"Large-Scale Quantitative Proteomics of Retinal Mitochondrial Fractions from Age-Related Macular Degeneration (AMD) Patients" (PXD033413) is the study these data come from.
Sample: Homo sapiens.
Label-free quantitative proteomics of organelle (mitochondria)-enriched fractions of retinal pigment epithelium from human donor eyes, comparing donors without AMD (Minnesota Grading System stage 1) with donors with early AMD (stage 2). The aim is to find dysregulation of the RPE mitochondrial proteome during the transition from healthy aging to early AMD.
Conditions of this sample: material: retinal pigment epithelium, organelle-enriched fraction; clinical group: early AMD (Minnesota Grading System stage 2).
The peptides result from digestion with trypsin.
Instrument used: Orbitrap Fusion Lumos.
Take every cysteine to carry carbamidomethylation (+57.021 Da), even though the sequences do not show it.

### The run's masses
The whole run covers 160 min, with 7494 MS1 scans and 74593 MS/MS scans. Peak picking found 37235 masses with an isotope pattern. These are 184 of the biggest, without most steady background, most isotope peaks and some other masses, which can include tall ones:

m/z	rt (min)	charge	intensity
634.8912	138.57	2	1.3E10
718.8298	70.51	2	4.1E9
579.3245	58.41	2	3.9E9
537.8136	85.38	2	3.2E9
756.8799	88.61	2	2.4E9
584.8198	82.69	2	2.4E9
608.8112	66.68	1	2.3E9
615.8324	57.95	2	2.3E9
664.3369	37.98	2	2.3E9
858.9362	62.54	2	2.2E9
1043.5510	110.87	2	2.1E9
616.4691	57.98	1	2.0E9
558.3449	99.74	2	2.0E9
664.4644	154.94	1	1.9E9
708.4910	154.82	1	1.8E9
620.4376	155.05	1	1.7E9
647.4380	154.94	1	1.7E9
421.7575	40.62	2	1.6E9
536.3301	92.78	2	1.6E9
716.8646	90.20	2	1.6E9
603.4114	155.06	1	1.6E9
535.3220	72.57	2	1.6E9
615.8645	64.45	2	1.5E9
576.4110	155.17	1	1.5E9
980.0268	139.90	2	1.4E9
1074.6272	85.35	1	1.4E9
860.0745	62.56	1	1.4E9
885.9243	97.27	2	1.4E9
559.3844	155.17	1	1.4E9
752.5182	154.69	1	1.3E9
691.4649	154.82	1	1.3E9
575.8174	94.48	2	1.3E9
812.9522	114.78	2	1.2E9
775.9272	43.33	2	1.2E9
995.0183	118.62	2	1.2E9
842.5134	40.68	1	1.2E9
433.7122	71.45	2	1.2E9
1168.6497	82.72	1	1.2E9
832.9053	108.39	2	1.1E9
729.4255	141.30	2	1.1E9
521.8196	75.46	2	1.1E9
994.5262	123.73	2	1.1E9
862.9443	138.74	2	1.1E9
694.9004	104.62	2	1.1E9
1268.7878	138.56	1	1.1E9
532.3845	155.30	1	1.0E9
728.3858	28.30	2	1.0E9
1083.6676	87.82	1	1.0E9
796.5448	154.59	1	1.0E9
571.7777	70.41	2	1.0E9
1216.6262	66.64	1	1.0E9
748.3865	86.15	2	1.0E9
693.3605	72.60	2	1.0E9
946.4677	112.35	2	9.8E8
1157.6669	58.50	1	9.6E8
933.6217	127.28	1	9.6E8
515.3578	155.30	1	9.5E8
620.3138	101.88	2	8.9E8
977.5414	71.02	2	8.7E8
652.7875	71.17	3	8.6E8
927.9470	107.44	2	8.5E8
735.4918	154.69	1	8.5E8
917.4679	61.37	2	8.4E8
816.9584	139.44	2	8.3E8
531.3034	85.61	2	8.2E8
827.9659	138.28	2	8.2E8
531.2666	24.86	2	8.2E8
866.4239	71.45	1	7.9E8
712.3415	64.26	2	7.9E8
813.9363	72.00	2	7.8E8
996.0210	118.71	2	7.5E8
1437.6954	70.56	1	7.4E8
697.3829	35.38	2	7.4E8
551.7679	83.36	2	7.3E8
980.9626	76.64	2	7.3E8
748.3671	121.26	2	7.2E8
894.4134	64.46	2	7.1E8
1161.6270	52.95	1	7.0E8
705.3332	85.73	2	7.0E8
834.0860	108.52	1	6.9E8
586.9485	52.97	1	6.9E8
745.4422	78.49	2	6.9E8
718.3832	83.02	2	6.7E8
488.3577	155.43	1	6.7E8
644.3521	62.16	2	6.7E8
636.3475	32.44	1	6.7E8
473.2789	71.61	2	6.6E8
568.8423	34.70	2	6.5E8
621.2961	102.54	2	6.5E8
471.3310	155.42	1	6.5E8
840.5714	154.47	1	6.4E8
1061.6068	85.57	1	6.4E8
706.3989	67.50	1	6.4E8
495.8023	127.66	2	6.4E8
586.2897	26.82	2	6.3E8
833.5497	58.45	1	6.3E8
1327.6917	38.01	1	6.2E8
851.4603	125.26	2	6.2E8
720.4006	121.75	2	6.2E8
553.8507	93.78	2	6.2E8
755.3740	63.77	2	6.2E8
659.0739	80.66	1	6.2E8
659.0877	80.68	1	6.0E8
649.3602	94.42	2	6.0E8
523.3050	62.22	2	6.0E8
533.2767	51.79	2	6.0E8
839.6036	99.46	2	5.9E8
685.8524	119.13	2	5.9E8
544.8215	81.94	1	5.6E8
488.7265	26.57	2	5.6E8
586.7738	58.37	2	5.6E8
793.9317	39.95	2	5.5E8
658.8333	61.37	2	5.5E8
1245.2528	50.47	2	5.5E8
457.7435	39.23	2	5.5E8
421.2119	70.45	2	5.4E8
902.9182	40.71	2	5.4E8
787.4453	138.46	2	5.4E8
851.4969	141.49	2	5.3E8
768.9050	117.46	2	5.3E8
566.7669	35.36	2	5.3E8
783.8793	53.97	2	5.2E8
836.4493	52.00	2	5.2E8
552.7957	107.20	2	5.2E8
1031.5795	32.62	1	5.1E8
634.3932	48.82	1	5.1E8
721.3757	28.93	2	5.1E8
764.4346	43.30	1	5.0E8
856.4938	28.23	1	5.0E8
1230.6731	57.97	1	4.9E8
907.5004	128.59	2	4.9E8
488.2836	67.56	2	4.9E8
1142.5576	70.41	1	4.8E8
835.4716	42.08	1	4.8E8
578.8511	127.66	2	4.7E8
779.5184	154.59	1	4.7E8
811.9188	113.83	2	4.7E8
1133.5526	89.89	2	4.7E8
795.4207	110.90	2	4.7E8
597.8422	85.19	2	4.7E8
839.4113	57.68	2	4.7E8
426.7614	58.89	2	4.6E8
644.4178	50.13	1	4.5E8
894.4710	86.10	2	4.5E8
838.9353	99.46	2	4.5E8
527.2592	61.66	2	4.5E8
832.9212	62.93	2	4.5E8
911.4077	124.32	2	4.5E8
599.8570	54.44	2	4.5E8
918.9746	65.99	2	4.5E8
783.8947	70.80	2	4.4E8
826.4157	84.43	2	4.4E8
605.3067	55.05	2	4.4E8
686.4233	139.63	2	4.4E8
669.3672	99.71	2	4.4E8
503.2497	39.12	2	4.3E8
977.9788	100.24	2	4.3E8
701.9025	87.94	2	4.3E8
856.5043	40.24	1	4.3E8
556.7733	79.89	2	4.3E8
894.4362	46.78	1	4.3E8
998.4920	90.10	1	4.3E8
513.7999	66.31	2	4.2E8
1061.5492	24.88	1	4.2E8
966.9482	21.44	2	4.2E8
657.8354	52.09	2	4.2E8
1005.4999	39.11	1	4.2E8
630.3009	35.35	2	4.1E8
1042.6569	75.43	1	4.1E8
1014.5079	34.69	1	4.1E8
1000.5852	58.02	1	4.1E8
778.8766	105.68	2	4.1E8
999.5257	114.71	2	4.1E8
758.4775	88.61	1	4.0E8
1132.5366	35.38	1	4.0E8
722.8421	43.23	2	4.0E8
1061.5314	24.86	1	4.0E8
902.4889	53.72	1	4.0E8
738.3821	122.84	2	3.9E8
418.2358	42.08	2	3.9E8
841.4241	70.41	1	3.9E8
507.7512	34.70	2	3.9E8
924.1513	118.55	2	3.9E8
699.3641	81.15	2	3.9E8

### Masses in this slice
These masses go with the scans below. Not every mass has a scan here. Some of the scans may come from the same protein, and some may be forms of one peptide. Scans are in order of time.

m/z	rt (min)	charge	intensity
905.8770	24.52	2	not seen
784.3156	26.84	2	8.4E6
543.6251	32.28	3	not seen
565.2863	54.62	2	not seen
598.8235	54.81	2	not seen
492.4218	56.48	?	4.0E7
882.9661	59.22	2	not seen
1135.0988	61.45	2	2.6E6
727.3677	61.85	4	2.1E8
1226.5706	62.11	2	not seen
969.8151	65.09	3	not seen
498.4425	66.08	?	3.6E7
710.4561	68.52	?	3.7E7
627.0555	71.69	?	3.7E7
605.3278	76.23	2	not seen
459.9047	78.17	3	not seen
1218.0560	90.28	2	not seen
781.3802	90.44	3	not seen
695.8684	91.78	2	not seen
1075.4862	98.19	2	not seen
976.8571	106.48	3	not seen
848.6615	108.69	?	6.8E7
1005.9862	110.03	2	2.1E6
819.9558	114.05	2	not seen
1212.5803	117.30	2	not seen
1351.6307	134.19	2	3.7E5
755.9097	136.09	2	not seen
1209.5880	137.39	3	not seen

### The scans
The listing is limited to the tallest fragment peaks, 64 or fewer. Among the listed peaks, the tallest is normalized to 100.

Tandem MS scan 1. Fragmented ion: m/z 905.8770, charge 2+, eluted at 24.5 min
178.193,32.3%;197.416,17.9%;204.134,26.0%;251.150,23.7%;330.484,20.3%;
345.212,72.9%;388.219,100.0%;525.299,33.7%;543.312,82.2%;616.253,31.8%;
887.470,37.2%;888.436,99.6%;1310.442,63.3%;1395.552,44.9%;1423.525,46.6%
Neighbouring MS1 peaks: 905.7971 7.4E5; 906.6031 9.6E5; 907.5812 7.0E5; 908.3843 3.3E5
Possible identities:
  SRCPDGSTCCELPSGK: fairly confident, 90%
Identified fragments: y2 (204.134), y4 (388.219), b5 (616.253), b11 (1310.442), b12 (1423.525), a12 (1395.552)

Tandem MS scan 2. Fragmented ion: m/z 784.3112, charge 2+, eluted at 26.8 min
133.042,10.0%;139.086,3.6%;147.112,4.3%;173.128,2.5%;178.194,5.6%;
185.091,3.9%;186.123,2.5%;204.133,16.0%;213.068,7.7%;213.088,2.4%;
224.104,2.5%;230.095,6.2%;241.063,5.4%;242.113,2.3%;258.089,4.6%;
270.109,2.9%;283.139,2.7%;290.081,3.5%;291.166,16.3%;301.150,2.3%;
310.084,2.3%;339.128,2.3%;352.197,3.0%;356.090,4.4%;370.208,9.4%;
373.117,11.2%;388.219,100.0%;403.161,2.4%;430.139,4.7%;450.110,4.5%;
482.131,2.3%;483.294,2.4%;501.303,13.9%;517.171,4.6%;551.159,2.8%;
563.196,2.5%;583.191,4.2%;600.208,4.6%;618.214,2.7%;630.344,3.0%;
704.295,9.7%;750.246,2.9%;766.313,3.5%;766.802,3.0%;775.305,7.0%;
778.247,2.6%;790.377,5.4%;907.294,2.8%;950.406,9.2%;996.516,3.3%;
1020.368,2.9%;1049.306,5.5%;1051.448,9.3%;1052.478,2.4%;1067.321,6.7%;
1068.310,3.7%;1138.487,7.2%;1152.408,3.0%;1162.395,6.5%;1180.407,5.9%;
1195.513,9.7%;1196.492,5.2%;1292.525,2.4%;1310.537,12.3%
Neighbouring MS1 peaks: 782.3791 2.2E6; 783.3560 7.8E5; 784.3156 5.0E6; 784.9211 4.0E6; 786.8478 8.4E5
Compared with scan 1, this peptide measures about 243.13 Da lighter. Shared peaks include that scan's y2 and y4. Moved by the same mass: scan 1's b5 to 373.117 (b3 here), b11 to 1067.321 (b9 here), b12 to 1180.407 (b10 here).
Possible identities:
  CPDGSTCCELPSGK: confident, 99%
Identified fragments: y1 (147.112), y2 (204.133), y3 (291.166), y4 (388.219), y5 (501.303), y6 (630.344), y7 (790.377), y8 (950.406), y9 (1051.448), y10 (1138.487), y11 (1195.513), y12 (1310.537), y13²⁺ (704.295), b2 (258.089), b3 (373.117), b4 (430.139), b5 (517.171), b6 (618.214), b7 (778.247), b9 (1067.321), b10 (1180.407), y2-H2O (186.123), y4-H2O (370.208), y5-H2O (483.294), y12-H2O (1292.525), b6-H2O (600.208), b9-H2O (1049.306), b10-H2O (1162.395), a1 (133.042), a2 (230.095), a10 (1152.408), precursor-H2O²⁺ (775.305), internal-PS (185.091), internal-PD (213.088), internal-PSG-H2O (224.104), internal-PSG (242.113), internal-PDG (270.109), internal-CE (290.081), internal-CEL (403.161), internal-CCE (450.110), internal-TCCE (551.159), internal-CCEL (563.196)

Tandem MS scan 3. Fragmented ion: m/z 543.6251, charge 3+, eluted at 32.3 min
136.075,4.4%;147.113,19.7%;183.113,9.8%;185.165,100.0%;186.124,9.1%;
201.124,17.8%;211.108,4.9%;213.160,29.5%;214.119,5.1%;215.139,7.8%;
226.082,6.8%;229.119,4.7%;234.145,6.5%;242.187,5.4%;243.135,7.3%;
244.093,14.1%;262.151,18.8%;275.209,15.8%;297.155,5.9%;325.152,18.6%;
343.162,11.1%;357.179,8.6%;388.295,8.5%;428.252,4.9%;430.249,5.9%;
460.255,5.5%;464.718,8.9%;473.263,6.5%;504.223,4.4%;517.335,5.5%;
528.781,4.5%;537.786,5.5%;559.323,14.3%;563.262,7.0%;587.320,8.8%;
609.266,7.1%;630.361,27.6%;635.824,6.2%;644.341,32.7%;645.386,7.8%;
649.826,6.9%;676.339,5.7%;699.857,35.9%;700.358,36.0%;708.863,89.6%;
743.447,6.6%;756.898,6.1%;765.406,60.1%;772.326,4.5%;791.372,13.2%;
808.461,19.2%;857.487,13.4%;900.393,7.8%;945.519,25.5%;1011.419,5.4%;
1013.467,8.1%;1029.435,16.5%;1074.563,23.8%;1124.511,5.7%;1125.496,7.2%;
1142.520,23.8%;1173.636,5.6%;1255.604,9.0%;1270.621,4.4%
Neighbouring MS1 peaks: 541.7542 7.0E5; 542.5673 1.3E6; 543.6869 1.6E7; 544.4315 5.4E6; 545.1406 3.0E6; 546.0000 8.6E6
Possible identities:
  VLENVEHYQELKK: confident, 99%
Identified fragments: y1 (147.113), y2 (275.209), y3 (388.295), y4 (517.335), y6 (808.461), y7 (945.519), y7²⁺ (473.263), y8 (1074.563), y8²⁺ (537.786), y9 (1173.636), y9²⁺ (587.320), y10²⁺ (644.341), y11²⁺ (708.863), y12²⁺ (765.406), b2 (213.160), y8-H2O²⁺ (528.781), y10-NH3²⁺ (635.824), y11-H2O²⁺ (699.857), y12-NH3²⁺ (756.898), a2 (185.165), internal-NV-CO (186.124), internal-NV (214.119), internal-LE-CO (215.139), internal-EN-H2O (226.082), internal-LK (242.187), internal-LE (243.135), internal-EN (244.093), internal-LEN (357.179), imm(Y) (136.075), y11-H2O²⁺ isotope (700.358)
Probably mixed in: EVNLAVQNAK/2 at m/z 543.30, with b2 (229.119), b3 (343.162), y4 (460.255), y5 (559.323), y6 (630.361), y7 (743.447), y8 (857.487)

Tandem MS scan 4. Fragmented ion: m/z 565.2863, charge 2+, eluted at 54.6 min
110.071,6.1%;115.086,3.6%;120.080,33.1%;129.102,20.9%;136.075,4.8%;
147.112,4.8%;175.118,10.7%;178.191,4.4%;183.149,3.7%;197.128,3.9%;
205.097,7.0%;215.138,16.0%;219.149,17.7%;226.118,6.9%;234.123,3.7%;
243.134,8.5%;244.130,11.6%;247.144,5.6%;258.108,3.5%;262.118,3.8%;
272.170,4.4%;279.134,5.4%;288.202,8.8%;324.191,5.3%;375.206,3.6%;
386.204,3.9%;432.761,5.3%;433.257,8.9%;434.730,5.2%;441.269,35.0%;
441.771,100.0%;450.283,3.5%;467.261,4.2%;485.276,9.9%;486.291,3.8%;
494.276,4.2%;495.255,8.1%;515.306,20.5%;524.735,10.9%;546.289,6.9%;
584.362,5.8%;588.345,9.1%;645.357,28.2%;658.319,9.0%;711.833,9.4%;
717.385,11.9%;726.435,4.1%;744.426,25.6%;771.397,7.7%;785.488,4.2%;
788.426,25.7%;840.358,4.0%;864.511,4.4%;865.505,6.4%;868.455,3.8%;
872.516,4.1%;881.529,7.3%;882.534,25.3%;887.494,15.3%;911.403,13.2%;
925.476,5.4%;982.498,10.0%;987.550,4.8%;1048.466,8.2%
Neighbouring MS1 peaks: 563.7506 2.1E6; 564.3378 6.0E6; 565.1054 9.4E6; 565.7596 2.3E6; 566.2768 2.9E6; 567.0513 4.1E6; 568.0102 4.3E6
Possible identities:
  FGGPLYYANK: confident, 99%
Identified fragments: y1 (147.112), y4 (495.255), y5 (658.319), y6 (771.397), y6²⁺ (386.204), y7 (868.455), y7²⁺ (434.730), y8 (925.476), y9 (982.498), b2 (205.097), b3 (262.118), y1-H2O (129.102), y2-NH3 (244.130), a3 (234.123), imm(F) (120.080), imm(Y) (136.075)
Probably mixed in: ELVAENLSVR/2 at m/z 565.31, with y1 (175.118), b2 (243.134), y5 (588.345), y6 (717.385), y7 (788.426), y8 (887.494)

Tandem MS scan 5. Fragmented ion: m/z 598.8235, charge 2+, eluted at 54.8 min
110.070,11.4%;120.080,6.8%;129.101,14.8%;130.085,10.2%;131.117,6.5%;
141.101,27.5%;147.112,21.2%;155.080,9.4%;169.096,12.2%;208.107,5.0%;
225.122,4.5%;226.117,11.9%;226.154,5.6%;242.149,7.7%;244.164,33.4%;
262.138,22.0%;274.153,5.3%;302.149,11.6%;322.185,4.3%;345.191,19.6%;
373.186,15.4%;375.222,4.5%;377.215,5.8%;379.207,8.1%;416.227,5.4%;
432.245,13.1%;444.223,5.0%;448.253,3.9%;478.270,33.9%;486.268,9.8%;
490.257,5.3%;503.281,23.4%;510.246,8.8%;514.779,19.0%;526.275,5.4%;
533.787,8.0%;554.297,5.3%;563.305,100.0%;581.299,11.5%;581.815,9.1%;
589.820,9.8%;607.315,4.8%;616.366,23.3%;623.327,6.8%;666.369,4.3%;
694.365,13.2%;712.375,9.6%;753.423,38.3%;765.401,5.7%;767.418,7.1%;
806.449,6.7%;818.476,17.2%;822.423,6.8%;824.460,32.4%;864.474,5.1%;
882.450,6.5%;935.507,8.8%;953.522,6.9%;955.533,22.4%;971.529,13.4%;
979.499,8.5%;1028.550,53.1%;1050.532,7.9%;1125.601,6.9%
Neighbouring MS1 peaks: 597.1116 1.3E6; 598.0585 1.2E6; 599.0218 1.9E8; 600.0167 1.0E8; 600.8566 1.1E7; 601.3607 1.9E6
Possible identities:
  APGFAHLAGLDK: confident, 99%
Identified fragments: y1 (147.112), y2 (262.138), y3 (375.222), y4 (432.245), y5 (503.281), y6 (616.366), y7 (753.423), y7²⁺ (377.215), y8 (824.460), y9 (971.529), y9²⁺ (486.268), y10 (1028.550), y10²⁺ (514.779), y11 (1125.601), y11²⁺ (563.305), b2 (169.096), b3 (226.117), b4 (373.186), b5 (444.223), b7 (694.365), b8 (765.401), b9 (822.423), b10 (935.507), b11 (1050.532), y1-H2O (129.101), y1-NH3 (130.085), y8-H2O (806.449), y9-H2O (953.522), y11-H2O²⁺ (554.297), b3-H2O (208.107), a2 (141.101), a4 (345.191), a5 (416.227), a7 (666.369), precursor-H2O²⁺ (589.820), internal-PG (155.080), internal-PGF (302.149), internal-AHL (322.185), internal-PGFAH (510.246), internal-PGFAHL (623.327), imm(H) (110.070), imm(F) (120.080)
Probably mixed in: LQHGSILGFPK/2 at m/z 598.84, with b2 (242.149), y2 (244.164), b3 (379.207), y4 (448.253), y8 (818.476), y9 (955.533)

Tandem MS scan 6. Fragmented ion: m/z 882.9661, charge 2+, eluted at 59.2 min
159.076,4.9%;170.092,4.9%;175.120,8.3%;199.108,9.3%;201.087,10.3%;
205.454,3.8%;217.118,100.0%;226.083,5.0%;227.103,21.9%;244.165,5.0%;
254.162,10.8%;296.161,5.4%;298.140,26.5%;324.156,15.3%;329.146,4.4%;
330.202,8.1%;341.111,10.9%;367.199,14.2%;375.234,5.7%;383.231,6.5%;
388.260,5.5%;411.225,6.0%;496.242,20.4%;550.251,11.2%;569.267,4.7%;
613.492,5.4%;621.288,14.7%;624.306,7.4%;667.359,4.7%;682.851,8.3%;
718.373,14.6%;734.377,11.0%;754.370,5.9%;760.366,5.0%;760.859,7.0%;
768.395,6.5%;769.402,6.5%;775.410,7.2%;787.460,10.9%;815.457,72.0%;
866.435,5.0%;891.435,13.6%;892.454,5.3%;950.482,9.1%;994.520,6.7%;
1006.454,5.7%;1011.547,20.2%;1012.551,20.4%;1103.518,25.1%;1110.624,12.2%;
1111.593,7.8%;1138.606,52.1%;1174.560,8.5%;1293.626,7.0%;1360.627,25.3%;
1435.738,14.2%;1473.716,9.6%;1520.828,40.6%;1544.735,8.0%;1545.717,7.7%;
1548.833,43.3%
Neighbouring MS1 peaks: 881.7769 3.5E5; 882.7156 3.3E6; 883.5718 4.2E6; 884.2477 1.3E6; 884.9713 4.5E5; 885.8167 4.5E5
Possible identities:
  RPPPAPAQPPEPEALPT: fairly confident, 90%
Identified fragments: y2 (217.118), y3 (330.202), y9 (950.482), b2 (254.162), b8 (815.457), b11 (1138.606), b13²⁺ (682.851), b14 (1435.738), b14²⁺ (718.373), b15 (1548.833), y2-H2O (199.108), y4-H2O (383.231), a8 (787.460), a15 (1520.828), internal-EA (201.087), internal-PE (227.103), internal-PEA (298.140), internal-PPE (324.156), internal-PEAL (411.225), internal-PPEPE (550.251), internal-PPEPEA (621.288)

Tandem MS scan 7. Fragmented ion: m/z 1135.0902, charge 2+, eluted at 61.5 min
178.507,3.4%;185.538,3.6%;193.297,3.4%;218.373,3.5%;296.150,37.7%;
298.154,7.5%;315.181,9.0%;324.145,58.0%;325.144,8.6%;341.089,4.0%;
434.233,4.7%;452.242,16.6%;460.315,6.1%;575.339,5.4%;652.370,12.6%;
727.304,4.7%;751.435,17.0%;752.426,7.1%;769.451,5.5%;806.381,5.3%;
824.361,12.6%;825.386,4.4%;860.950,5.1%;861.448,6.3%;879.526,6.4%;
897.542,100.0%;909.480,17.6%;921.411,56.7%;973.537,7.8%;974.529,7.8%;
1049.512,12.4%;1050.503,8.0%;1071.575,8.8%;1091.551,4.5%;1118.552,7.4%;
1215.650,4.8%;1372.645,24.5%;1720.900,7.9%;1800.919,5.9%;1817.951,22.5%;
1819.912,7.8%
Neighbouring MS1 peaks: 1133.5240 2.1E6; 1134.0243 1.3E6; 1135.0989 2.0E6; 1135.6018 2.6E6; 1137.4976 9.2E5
Possible identities:
  HWKPPPWNDVDPPKDTIVK: fairly confident, 90%
Identified fragments: y4 (460.315), y5 (575.339), y8 (897.542), y15 (1720.900), y15²⁺ (860.950), y16 (1817.951), y16²⁺ (909.480), y17²⁺ (973.537), b2 (324.145), b3 (452.242), b11 (1372.645), y8-H2O (879.526), y16-NH3 (1800.919), b3-H2O (434.233), a2 (296.150), internal-WK (315.181), internal-PPKDTI (652.370), internal-PWNDVD (727.304), y15²⁺ isotope (861.448)

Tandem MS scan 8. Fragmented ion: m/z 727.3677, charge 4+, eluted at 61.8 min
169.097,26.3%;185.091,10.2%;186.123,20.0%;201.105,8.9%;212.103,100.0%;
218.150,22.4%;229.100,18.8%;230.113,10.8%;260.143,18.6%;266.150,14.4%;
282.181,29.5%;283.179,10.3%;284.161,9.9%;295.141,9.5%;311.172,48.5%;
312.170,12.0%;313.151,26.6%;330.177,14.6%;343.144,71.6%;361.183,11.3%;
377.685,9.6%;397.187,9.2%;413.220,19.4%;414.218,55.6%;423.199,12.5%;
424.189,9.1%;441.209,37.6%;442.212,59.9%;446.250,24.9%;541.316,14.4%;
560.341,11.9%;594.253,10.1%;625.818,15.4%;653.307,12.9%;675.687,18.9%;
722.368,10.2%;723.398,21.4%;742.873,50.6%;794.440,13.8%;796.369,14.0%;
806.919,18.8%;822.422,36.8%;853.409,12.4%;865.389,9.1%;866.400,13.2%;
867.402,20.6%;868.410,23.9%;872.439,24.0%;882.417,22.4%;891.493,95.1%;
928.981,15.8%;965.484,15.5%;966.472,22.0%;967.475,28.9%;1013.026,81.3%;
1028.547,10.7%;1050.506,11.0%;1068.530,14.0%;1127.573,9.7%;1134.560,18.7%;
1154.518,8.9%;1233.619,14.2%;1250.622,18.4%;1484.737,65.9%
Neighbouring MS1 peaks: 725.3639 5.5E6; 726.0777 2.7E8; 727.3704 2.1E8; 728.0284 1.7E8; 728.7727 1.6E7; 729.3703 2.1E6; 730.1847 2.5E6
Possible identities:
  MPNVPNTQPAIMKPTEEHPAYTQIAK: confident, 99%
Identified fragments: y2 (218.150), y5 (560.341), y6 (723.398), y7 (794.440), y8 (891.493), y8²⁺ (446.250), y9 (1028.547), y13 (1484.737), y13²⁺ (742.873), y14²⁺ (806.919), y15²⁺ (872.439), y16²⁺ (928.981), y18²⁺ (1013.026), y18³⁺ (675.687), y20²⁺ (1127.573), y22³⁺ (822.422), b2 (229.100), b3 (343.144), b4 (442.212), b6 (653.307), b8 (882.417), b10 (1050.506), b8-NH3 (865.389), a2 (201.105), a4 (414.218), internal-PA (169.097), internal-PN (212.103), internal-TQ (230.113), internal-MK (260.143), internal-PAI (282.181), internal-PNT-H2O (295.141), internal-PNV (311.172), internal-PNT (313.151), internal-PAIM (413.220), internal-PNTQ (441.209), internal-PAIMK (541.316), internal-PTEEH (594.253)

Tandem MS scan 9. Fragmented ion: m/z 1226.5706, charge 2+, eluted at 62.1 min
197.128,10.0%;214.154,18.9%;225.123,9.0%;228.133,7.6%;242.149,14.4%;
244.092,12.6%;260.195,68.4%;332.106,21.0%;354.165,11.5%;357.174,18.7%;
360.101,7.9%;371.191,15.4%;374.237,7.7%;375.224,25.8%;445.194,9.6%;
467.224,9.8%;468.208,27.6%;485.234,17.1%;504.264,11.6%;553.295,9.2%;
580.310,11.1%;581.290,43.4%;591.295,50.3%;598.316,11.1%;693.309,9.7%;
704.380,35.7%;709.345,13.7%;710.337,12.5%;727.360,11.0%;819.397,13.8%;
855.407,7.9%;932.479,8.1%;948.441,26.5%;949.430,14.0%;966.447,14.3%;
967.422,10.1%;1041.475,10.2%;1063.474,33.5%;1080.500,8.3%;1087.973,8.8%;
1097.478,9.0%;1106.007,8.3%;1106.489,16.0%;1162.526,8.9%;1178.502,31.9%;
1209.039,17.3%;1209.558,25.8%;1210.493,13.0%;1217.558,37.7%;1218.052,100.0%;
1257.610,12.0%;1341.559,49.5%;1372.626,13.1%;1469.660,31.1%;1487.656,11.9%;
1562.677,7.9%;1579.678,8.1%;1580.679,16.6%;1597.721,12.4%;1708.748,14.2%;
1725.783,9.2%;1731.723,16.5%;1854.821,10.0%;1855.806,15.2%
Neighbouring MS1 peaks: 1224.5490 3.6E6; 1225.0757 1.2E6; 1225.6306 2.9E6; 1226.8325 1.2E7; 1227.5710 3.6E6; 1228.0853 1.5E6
Possible identities:
  QLENLEQQKYDDEDISEDIK: confident, 99%
Identified fragments: y2 (260.195), y3 (375.224), y4 (504.264), y5 (591.295), y6 (704.380), y7 (819.397), y8 (948.441), y9 (1063.474), y10 (1178.502), y11 (1341.559), y12 (1469.660), y13 (1597.721), y14 (1725.783), y15 (1854.821), y17²⁺ (1041.475), y18²⁺ (1106.007), y19²⁺ (1162.526), b2 (242.149), b3 (371.191), b4 (485.234), b5 (598.316), b6 (727.360), y13-NH3 (1580.679), y14-NH3 (1708.748), y18-NH3²⁺ (1097.478), b2-NH3 (225.123), b3-NH3 (354.165), b4-H2O (467.224), b4-NH3 (468.208), b5-H2O (580.310), b5-NH3 (581.290), b6-H2O (709.345), b6-NH3 (710.337), b8-NH3 (966.447), b10-NH3 (1257.610), b11-NH3 (1372.626), b12-NH3 (1487.656), b14-NH3 (1731.723), b18-H2O²⁺ (1087.973), a2 (214.154), precursor-H2O²⁺ (1217.558), precursor-NH3²⁺ (1218.052), internal-NL (228.133), internal-EN (244.092), internal-SED (332.106), internal-LEN (357.174), internal-DDE (360.101), internal-EDIS (445.194)

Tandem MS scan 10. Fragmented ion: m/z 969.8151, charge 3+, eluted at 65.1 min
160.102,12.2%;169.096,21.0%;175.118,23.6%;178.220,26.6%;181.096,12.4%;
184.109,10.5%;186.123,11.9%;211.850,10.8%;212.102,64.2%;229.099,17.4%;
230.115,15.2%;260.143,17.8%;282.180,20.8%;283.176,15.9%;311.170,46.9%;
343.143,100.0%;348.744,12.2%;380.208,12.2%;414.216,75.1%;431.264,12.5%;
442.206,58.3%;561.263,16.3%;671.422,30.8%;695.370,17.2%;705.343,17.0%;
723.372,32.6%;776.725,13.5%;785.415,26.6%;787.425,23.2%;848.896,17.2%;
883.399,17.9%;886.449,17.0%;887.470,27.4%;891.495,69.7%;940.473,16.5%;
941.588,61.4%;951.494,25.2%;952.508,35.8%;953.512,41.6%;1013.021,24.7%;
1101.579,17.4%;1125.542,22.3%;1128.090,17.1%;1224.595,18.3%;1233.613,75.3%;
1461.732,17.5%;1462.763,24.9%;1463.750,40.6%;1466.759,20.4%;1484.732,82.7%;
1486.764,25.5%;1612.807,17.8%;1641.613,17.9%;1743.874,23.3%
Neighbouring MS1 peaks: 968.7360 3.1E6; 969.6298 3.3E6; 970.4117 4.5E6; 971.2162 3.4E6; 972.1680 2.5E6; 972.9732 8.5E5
Compared with scan 8, the neutral mass is about 0.98 Da heavier. Shared peaks include scan 8's b2, b3, b4, y8, y13 and y18²⁺. Shifted by that mass: scan 8's b8 to 883.399.
Possible identities:
  MPNVPN[Deamidated]TQPAIMKPTEEHPAYTQIAK: leaning, 75%
  MPNVPNTQ[Deamidated]PAIMKPTEEHPAYTQIAK: doubtful, 15%
These differ only in where the modification sits.
Identified fragments (best match): y8 (891.495), y13 (1484.732), y14 (1612.807), y15 (1743.874), y18²⁺ (1013.021), y22²⁺ (1233.613), b2 (229.099), b3 (343.143), b4 (442.206), b8 (883.399), y22-H2O²⁺ (1224.595), a4 (414.216), internal-PAI (282.180), internal-PNV (311.170), internal-PAYTQ (561.263)

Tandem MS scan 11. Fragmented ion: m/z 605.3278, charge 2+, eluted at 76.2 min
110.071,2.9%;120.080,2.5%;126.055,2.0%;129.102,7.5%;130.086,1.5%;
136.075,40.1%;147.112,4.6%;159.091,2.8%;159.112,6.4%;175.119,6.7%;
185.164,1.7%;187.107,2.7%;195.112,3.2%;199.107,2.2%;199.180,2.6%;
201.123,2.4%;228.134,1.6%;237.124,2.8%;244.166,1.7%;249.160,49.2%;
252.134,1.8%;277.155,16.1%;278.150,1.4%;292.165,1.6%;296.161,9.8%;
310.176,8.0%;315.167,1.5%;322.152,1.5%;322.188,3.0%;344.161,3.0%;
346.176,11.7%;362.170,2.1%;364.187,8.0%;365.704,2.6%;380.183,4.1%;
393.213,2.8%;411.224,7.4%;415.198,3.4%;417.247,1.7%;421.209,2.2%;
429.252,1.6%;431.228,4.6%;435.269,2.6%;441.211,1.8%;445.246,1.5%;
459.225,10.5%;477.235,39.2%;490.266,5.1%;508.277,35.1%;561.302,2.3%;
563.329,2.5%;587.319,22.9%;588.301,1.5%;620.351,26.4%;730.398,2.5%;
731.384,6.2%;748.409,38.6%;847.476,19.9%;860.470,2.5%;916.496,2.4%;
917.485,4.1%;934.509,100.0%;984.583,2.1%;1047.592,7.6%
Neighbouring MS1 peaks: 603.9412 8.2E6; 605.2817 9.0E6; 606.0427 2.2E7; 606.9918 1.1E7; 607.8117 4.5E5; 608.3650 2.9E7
Possible identities:
  YIPFVLNSTGV: fairly confident, 95%
Identified fragments: y5 (477.235), b2 (277.155), b5 (620.351), b7 (847.476), b8 (934.509), y5-H2O (459.225), b8-H2O (916.496), b8-NH3 (917.485), a2 (249.160), internal-LN (228.134), internal-LNS (315.167), imm(F) (120.080), imm(Y) (136.075)

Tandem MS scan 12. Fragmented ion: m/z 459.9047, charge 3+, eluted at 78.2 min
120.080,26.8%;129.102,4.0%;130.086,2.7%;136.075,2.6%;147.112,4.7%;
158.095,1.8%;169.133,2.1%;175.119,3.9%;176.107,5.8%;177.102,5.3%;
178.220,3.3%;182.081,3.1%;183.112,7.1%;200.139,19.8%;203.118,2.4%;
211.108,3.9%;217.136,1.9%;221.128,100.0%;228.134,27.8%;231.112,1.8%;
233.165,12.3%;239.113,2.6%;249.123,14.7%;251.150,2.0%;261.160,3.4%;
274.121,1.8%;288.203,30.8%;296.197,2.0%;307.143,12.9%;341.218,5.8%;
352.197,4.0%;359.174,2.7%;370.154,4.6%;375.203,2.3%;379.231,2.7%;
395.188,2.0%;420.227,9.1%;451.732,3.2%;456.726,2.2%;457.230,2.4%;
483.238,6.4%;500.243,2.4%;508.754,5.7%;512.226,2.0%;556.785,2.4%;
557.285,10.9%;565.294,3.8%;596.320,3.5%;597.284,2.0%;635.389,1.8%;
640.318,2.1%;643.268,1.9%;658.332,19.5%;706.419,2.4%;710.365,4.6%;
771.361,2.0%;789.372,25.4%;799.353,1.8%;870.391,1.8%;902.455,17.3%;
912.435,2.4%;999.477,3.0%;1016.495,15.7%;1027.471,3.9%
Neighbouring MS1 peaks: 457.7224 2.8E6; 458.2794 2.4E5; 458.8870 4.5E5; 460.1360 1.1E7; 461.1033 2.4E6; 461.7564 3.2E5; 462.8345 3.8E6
Possible identities:
  TFINLMTHICK: confident, 99%
Identified fragments: y1 (147.112), y2 (307.143), y3 (420.227), y4 (557.285), y5 (658.332), y6 (789.372), y6²⁺ (395.188), y7 (902.455), y7²⁺ (451.732), y8 (1016.495), y8²⁺ (508.754), y9²⁺ (565.294), b2 (249.123), y1-H2O (129.102), y1-NH3 (130.086), y5-H2O (640.318), y6-H2O (771.361), y8-NH3 (999.477), y8-NH3²⁺ (500.243), y9-NH3²⁺ (556.785), b2-H2O (231.112), a2 (221.128), internal-IN-CO (200.139), internal-IN (228.134), internal-FI-CO (233.165), internal-TH (239.113), internal-HI (251.150), internal-FI (261.160), internal-IC (274.121), internal-INL (341.218), internal-THI (352.197), internal-NLM (359.174), internal-MTH (370.154), internal-FIN (375.203), internal-LMTH (483.238), internal-THIC (512.226), imm(F) (120.080)

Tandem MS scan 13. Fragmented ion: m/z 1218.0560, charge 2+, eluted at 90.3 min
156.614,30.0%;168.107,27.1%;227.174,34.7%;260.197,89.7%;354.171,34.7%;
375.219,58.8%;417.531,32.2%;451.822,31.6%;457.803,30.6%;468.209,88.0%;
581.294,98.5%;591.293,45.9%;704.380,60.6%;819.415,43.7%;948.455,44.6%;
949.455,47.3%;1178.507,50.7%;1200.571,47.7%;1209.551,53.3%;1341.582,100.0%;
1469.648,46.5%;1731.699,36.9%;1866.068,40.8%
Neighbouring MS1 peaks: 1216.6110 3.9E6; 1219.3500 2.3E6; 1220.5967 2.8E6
Relative to scan 9, this peptide measures about 17.03 Da lighter. The peaks in common include that scan's y3, y5, y6, y7, y8, y10, y11 and y12. Moved by the same mass: that scan's b3 to 354.171, b4 to 468.209, b5 to 581.294.
Possible identities:
  [Gln->pyro-Glu]-QLENLEQQKYDDEDISEDIK: confident, 99%
Identified fragments: y2 (260.197), y3 (375.219), y5 (591.293), y6 (704.380), y7 (819.415), y8 (948.455), y10 (1178.507), y11 (1341.582), y12 (1469.648), b3 (354.171), b4 (468.209), b5 (581.294), precursor-NH3²⁺ (1209.551), y8 isotope (949.455)

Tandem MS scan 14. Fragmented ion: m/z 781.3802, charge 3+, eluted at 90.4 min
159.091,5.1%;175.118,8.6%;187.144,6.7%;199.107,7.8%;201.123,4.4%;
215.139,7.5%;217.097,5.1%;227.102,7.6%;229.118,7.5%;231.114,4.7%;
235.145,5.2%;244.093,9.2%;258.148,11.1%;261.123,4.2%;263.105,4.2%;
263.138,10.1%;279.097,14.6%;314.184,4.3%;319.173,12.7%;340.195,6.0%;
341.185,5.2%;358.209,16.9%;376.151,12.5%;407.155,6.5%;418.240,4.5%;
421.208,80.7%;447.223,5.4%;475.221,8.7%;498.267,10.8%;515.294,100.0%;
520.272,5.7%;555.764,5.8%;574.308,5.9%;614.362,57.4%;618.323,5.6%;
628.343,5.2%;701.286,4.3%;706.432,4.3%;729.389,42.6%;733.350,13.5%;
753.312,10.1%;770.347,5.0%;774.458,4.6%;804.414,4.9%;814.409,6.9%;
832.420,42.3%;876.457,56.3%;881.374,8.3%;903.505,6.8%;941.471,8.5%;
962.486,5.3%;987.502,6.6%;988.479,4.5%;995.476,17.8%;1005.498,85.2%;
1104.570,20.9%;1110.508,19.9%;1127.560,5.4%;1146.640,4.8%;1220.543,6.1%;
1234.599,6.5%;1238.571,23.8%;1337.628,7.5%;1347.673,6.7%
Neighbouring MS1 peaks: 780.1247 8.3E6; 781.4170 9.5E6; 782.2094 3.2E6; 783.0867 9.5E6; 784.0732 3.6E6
Possible identities:
  KTQPYDVYDQVEFDVPVGSR: confident, 99%
Identified fragments: y1 (175.118), y3 (319.173), y4 (418.240), y5 (515.294), y5²⁺ (258.148), y6 (614.362), y7 (729.389), y8 (876.457), y9 (1005.498), y10 (1104.570), b3 (358.209), b5 (618.323), b6 (733.350), b7 (832.420), b8 (995.476), b9 (1110.508), b9²⁺ (555.764), b10 (1238.571), b11 (1337.628), y5-NH3 (498.267), y9-NH3 (988.479), b3-H2O (340.195), b3-NH3 (341.185), b7-H2O (814.409), b10-H2O (1220.543), internal-VE-CO (201.123), internal-VE (229.118), internal-VY-CO (235.145), internal-DQ (244.093), internal-PY (261.123), internal-VY (263.138), internal-YD (279.097), internal-PYD (376.151), internal-YDQ (407.155), internal-PYDV (475.221), internal-PYDVYD (753.312)

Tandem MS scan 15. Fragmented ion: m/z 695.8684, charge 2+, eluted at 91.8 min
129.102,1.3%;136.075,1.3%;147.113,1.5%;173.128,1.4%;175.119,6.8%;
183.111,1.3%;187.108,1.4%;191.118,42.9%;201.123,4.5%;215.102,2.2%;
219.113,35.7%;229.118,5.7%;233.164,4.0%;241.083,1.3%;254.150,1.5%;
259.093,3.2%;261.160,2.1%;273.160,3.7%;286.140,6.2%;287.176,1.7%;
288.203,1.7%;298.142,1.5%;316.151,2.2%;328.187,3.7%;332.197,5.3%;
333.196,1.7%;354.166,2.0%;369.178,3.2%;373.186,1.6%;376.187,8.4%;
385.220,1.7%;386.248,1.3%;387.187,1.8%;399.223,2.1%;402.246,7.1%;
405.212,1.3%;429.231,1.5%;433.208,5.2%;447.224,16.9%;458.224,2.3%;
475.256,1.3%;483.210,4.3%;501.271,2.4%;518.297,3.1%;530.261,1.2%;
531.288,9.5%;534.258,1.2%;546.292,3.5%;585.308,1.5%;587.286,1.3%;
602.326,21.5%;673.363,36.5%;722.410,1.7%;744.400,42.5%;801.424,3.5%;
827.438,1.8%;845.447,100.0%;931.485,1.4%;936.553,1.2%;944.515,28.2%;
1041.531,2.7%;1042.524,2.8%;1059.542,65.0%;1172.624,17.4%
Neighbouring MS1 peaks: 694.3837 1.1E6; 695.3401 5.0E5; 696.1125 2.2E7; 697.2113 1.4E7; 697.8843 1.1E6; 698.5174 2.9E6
Possible identities:
  AFIDVTAAAENIR: confident, 99%
Identified fragments: y1 (175.119), y2 (288.203), y3 (402.246), y4 (531.288), y5 (602.326), y6 (673.363), y7 (744.400), y8 (845.447), y9 (944.515), y10 (1059.542), y11 (1172.624), b2 (219.113), b3 (332.197), b4 (447.224), b5 (546.292), y3-NH3 (385.220), y8-H2O (827.438), y10-H2O (1041.531), y10-NH3 (1042.524), a2 (191.118), a5 (518.297), internal-VT-CO (173.128), internal-VT-H2O (183.111), internal-DV-CO (187.108), internal-VT (201.123), internal-DV (215.102), internal-ID (229.118), internal-FI-CO (233.164), internal-FI (261.160), internal-DVT-H2O (298.142), internal-DVT (316.151), internal-IDV (328.187), internal-FID (376.187), internal-DVTA (387.187), internal-IDVT (429.231), internal-FIDV (475.256)

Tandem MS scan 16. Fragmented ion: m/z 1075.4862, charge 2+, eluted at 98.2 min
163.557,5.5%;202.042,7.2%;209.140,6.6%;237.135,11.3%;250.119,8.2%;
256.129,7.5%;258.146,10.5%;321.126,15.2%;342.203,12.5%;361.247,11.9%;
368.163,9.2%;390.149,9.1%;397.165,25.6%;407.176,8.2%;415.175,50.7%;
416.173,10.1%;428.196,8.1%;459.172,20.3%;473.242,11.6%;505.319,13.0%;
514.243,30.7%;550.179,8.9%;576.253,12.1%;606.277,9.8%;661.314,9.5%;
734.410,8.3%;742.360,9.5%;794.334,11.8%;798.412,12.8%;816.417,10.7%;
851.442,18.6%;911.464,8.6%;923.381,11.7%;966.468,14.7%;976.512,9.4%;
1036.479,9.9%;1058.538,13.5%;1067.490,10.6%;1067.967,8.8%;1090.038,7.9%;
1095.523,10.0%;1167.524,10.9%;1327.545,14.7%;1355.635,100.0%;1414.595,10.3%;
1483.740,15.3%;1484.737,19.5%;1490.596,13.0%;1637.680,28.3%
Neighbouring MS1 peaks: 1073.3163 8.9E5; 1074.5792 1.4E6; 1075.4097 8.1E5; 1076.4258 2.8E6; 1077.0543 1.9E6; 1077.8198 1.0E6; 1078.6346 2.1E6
Possible identities:
  [Acetyl]-MFSCVKPYEDQNYSALR: fairly confident, 90%
Identified fragments: y7 (851.442), y8 (966.468), y9 (1095.523), y11 (1355.635), y12 (1483.740), y12²⁺ (742.360), b2 (321.126), b3-H2O (390.149), b4-H2O (550.179), b15-NH3²⁺ (923.381), y12 isotope (1484.737)
Probably mixed in: NYHVFYCMLEGMSEDQK/2 at m/z 1075.95, with b3 (415.175), b4 (514.243), y5 (606.277), b5 (661.314), y11 (1327.545), b11 (1414.595), y12 (1490.596), y13 (1637.680)

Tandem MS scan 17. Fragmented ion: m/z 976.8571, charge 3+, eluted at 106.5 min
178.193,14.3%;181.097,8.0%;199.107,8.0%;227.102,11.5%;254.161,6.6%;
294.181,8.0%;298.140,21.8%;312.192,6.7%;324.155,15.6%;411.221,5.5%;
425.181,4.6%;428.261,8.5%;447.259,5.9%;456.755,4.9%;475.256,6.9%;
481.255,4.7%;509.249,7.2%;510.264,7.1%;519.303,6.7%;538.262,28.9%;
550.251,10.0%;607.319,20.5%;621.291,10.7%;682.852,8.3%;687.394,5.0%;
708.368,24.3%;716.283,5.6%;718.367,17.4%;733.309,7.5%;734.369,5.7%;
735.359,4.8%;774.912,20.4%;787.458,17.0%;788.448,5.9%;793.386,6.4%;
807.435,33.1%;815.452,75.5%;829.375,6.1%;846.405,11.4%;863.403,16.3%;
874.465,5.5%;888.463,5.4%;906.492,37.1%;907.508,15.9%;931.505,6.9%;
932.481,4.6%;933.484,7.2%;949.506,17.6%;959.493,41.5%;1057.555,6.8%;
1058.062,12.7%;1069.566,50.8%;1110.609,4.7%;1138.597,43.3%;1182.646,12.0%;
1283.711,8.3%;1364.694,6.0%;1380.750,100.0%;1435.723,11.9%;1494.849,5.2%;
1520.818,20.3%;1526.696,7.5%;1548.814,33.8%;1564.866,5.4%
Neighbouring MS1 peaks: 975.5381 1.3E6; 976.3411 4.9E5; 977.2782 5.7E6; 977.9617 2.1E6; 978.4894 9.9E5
Against scan 6, the neutral mass is about 1163.63 Da heavier. Recurring here: that scan's b2, b8, b11, b13²⁺, b14, b14²⁺ and b15. Shifted by that mass: that scan's y2 to 1380.750 (y12 here).
Possible identities:
  RPPPAPAQPPEPEALPTIYVVTPTYAR: confident, 99%
Identified fragments: y4 (510.264), y5 (607.319), y6 (708.368), y7 (807.435), y9 (1069.566), y10 (1182.646), y12 (1380.750), y14 (1564.866), y19²⁺ (1057.555), b2 (254.161), b5 (519.303), b7 (687.394), b8 (815.452), b9²⁺ (456.755), b11 (1138.597), b13 (1364.694), b13²⁺ (682.852), b14 (1435.723), b14²⁺ (718.367), b15 (1548.814), b15²⁺ (774.912), a8 (787.458), a11 (1110.609), a15 (1520.818), internal-PT-H2O (181.097), internal-PT (199.107), internal-PE (227.102), internal-LPT-H2O (294.181), internal-PEA (298.140), internal-LPT (312.192), internal-PPE (324.155), internal-PEAL (411.221), internal-PTIY (475.256), internal-PPEPE (550.251), internal-PPEPEA (621.291), y19²⁺ isotope (1058.062)

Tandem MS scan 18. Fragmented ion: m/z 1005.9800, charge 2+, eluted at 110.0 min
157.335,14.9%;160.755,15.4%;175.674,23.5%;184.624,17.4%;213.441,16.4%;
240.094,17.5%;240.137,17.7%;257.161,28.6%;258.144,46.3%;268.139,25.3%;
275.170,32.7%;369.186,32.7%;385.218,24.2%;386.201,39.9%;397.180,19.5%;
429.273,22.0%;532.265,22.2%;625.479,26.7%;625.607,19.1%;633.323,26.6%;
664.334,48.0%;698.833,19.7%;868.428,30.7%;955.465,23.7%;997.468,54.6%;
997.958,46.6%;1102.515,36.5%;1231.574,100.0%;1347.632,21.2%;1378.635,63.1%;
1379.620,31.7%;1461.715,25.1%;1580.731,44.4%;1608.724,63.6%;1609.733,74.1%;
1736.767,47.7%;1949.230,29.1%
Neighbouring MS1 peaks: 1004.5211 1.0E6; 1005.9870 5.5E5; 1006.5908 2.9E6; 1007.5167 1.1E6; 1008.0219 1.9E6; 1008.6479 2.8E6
Possible identities:
  [Gln->pyro-Glu]-QREPGLGFSFEFTEQQK: confident, 99%
Identified fragments: y2 (275.170), y4 (532.265), y5 (633.323), y11 (1347.632), b2 (268.139), b3 (397.180), b6 (664.334), b8 (868.428), b9 (955.465), b10 (1102.515), b11 (1231.574), b12 (1378.635), b14 (1608.724), b15 (1736.767), y2-H2O (257.161), y2-NH3 (258.144), y3-H2O (385.218), y3-NH3 (386.201), a3 (369.186), a14 (1580.731), precursor-NH3²⁺ (997.468), b14 isotope (1609.733)

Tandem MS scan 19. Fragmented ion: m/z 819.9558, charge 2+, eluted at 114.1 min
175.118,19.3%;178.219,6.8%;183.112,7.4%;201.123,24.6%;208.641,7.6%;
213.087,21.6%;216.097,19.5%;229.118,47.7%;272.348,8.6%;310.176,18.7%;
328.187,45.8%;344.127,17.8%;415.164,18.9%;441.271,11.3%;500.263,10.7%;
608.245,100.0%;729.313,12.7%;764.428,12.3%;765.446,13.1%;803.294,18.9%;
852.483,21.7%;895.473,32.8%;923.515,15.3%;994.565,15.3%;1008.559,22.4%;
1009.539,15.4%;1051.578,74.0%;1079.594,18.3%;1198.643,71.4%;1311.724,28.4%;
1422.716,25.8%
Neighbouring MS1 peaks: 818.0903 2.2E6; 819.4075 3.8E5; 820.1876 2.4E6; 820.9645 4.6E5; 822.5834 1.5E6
Possible identities:
  EVVIFGAASELFTKK: confident, 99%
Identified fragments: y6 (765.446), y7 (852.483), y8 (923.515), y9 (994.565), y10 (1051.578), y11 (1198.643), y12 (1311.724), b2 (229.118), b3 (328.187), b4 (441.271), b3-H2O (310.176), a2 (201.123)

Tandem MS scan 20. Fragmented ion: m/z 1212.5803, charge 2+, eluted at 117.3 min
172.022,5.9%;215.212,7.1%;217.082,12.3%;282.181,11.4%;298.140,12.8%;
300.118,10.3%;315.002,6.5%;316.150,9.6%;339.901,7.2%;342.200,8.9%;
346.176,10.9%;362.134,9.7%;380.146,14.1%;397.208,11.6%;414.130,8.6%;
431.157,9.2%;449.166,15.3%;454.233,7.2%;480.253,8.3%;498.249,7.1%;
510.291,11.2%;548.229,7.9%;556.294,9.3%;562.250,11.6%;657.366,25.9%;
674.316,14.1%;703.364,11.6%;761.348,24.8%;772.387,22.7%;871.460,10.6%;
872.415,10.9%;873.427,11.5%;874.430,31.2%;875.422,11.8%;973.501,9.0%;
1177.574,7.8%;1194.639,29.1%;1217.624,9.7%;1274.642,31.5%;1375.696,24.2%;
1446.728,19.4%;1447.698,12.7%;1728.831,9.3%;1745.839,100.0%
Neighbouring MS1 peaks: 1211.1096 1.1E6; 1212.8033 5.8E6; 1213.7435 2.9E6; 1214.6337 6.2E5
Possible identities:
  VSEYSLPSDATGPFVLSGYSGYK: confident, 99%
Identified fragments: y4 (454.233), y6 (674.316), y7 (761.348), y8 (874.430), y9 (973.501), y11 (1217.624), y12 (1274.642), y13 (1375.696), y14 (1446.728), y17 (1745.839), y17²⁺ (873.427), b3 (316.150), y17-NH3 (1728.831), b3-H2O (298.140), internal-SE (217.082), internal-PSD (300.118), internal-SEY-H2O (362.134), internal-SEY (380.146)

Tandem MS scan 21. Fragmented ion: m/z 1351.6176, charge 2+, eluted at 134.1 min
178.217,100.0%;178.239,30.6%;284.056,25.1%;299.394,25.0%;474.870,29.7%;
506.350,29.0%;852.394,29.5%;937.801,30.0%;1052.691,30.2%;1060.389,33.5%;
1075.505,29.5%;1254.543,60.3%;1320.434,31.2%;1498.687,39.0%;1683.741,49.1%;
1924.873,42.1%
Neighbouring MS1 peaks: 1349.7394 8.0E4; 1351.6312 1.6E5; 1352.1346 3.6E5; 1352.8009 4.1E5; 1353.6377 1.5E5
Possible identities:
  VNWQSYLQGQMISAEDCEFIQR: tentative, 60%
  none of these: tentative, 40%
Identified fragments: y6 (852.394), y10 (1254.543), y12 (1498.687), y14 (1683.741), y16 (1924.873)

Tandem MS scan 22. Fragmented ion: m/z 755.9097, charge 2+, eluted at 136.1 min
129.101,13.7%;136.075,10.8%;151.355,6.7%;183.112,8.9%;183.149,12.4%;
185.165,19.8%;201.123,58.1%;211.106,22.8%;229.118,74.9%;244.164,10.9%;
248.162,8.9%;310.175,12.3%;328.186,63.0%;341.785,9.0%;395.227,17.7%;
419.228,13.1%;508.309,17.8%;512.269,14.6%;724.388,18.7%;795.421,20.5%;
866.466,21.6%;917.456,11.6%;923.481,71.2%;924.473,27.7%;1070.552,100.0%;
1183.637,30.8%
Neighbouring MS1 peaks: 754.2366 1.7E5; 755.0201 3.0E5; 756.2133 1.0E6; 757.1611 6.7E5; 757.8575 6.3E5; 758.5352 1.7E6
Compared with scan 19, this peptide measures about 128.09 Da lighter. The peaks in common include that scan's b2 and b3. Shifted by that mass: that scan's y7 to 724.388 (y6 here), y8 to 795.421 (y7 here), y9 to 866.466 (y8 here), y10 to 923.481 (y9 here), y11 to 1070.552 (y10 here).
Possible identities:
  EVVIFGAASELFTK: confident, 99%
Identified fragments: y2 (248.162), y3 (395.227), y4 (508.309), y6 (724.388), y7 (795.421), y8 (866.466), y9 (923.481), y10 (1070.552), y11 (1183.637), b2 (229.118), b3 (328.186), y1-H2O (129.101), b2-H2O (211.106), b3-H2O (310.175), a2 (201.123)

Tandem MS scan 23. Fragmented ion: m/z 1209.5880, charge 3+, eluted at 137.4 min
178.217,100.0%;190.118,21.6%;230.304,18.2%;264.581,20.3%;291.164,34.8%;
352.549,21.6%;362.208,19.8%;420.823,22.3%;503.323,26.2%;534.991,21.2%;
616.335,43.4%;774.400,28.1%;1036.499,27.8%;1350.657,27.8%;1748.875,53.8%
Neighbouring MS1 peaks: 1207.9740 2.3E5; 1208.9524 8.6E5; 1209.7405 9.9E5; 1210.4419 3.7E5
Possible identities:
  ILSLACSPNGASFVCSAAAPSLTSQVDFSAPDIGSK selected as M+1: tentative, 60%
  none of these: tentative, 40%
Identified fragments: y3 (291.164), y6 (616.335), y8 (774.400), y10 (1036.499), y13 (1350.657), y17 (1748.875)

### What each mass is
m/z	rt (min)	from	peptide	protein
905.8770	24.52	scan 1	SRCPDGSTCCELPSGK	GRN
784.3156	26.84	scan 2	CPDGSTCCELPSGK	GRN
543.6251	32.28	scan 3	VLENVEHYQELKK	ALG2
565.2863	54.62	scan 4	FGGPLYYANK	SLC26A1
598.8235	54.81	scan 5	APGFAHLAGLDK	NDUFS2
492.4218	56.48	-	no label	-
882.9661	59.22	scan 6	RPPPAPAQPPEPEALPT	B3GAT3
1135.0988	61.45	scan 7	HWKPPPWNDVDPPKDTIVK	NDUFS2
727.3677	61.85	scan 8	MPNVPNTQPAIMKPTEEHPAYTQIAK	SCAMP1
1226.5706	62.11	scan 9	QLENLEQQKYDDEDISEDIK	ATP6V1H
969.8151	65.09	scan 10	MPNVPN[Deamidated]TQPAIMKPTEEHPAYTQIAK (site uncertain)	SCAMP1
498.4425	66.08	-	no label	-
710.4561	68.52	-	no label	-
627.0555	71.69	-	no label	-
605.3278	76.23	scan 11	YIPFVLNSTGV	USH2A
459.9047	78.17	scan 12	TFINLMTHICK	ATP6V1H
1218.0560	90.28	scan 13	[Gln->pyro-Glu]-QLENLEQQKYDDEDISEDIK	ATP6V1H
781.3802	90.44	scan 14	KTQPYDVYDQVEFDVPVGSR	NDUFS2
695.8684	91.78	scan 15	AFIDVTAAAENIR	ITGA6
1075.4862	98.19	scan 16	[Acetyl]-MFSCVKPYEDQNYSALR	CAPN5
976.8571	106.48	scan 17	RPPPAPAQPPEPEALPTIYVVTPTYAR	B3GAT3
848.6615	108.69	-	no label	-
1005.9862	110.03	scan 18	[Gln->pyro-Glu]-QREPGLGFSFEFTEQQK	ACADM
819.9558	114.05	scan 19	EVVIFGAASELFTKK	HMGCL
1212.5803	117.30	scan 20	VSEYSLPSDATGPFVLSGYSGYK	WDR91
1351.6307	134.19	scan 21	VNWQSYLQGQMISAEDCEFIQR (uncertain)	ATP6V1H, if the peptide is right
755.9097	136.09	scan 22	EVVIFGAASELFTK	HMGCL
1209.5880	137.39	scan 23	ILSLACSPNGASFVCSAAAPSLTSQVDFSAPDIGSK selected as M+1 (uncertain)	WDR91, if the peptide is right

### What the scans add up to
- Scans 1 and 2: 2 peptides of Progranulin (GRN, P28799). These scans cover residues 213-228 of its 593 residues.
- Scans 5, 7 and 14: 3 peptides of NADH dehydrogenase [ubiquinone] iron-sulfur protein 2, mitochondrial (NDUFS2, O75306). These scans cover residues 60-78, 304-323 and 426-437 of its 463 residues.
- Scans 6 and 17: 2 peptides of Galactosylgalactosylxylosylprotein 3-beta-glucuronosyltransferase 3 (B3GAT3, O94766). These scans cover residues 60-86 of its 335 residues.
- Scans 9, 12 and 13: 2 peptides of V-type proton ATPase subunit H (ATP6V1H, Q9UI12). These scans cover residues 76-86 and 317-336 of its 483 residues. Scan 21 may belong here too.
- Scans 19 and 22: 2 peptides of Hydroxymethylglutaryl-CoA lyase, mitochondrial (HMGCL, P35914). These scans cover residues 123-137 of its 325 residues.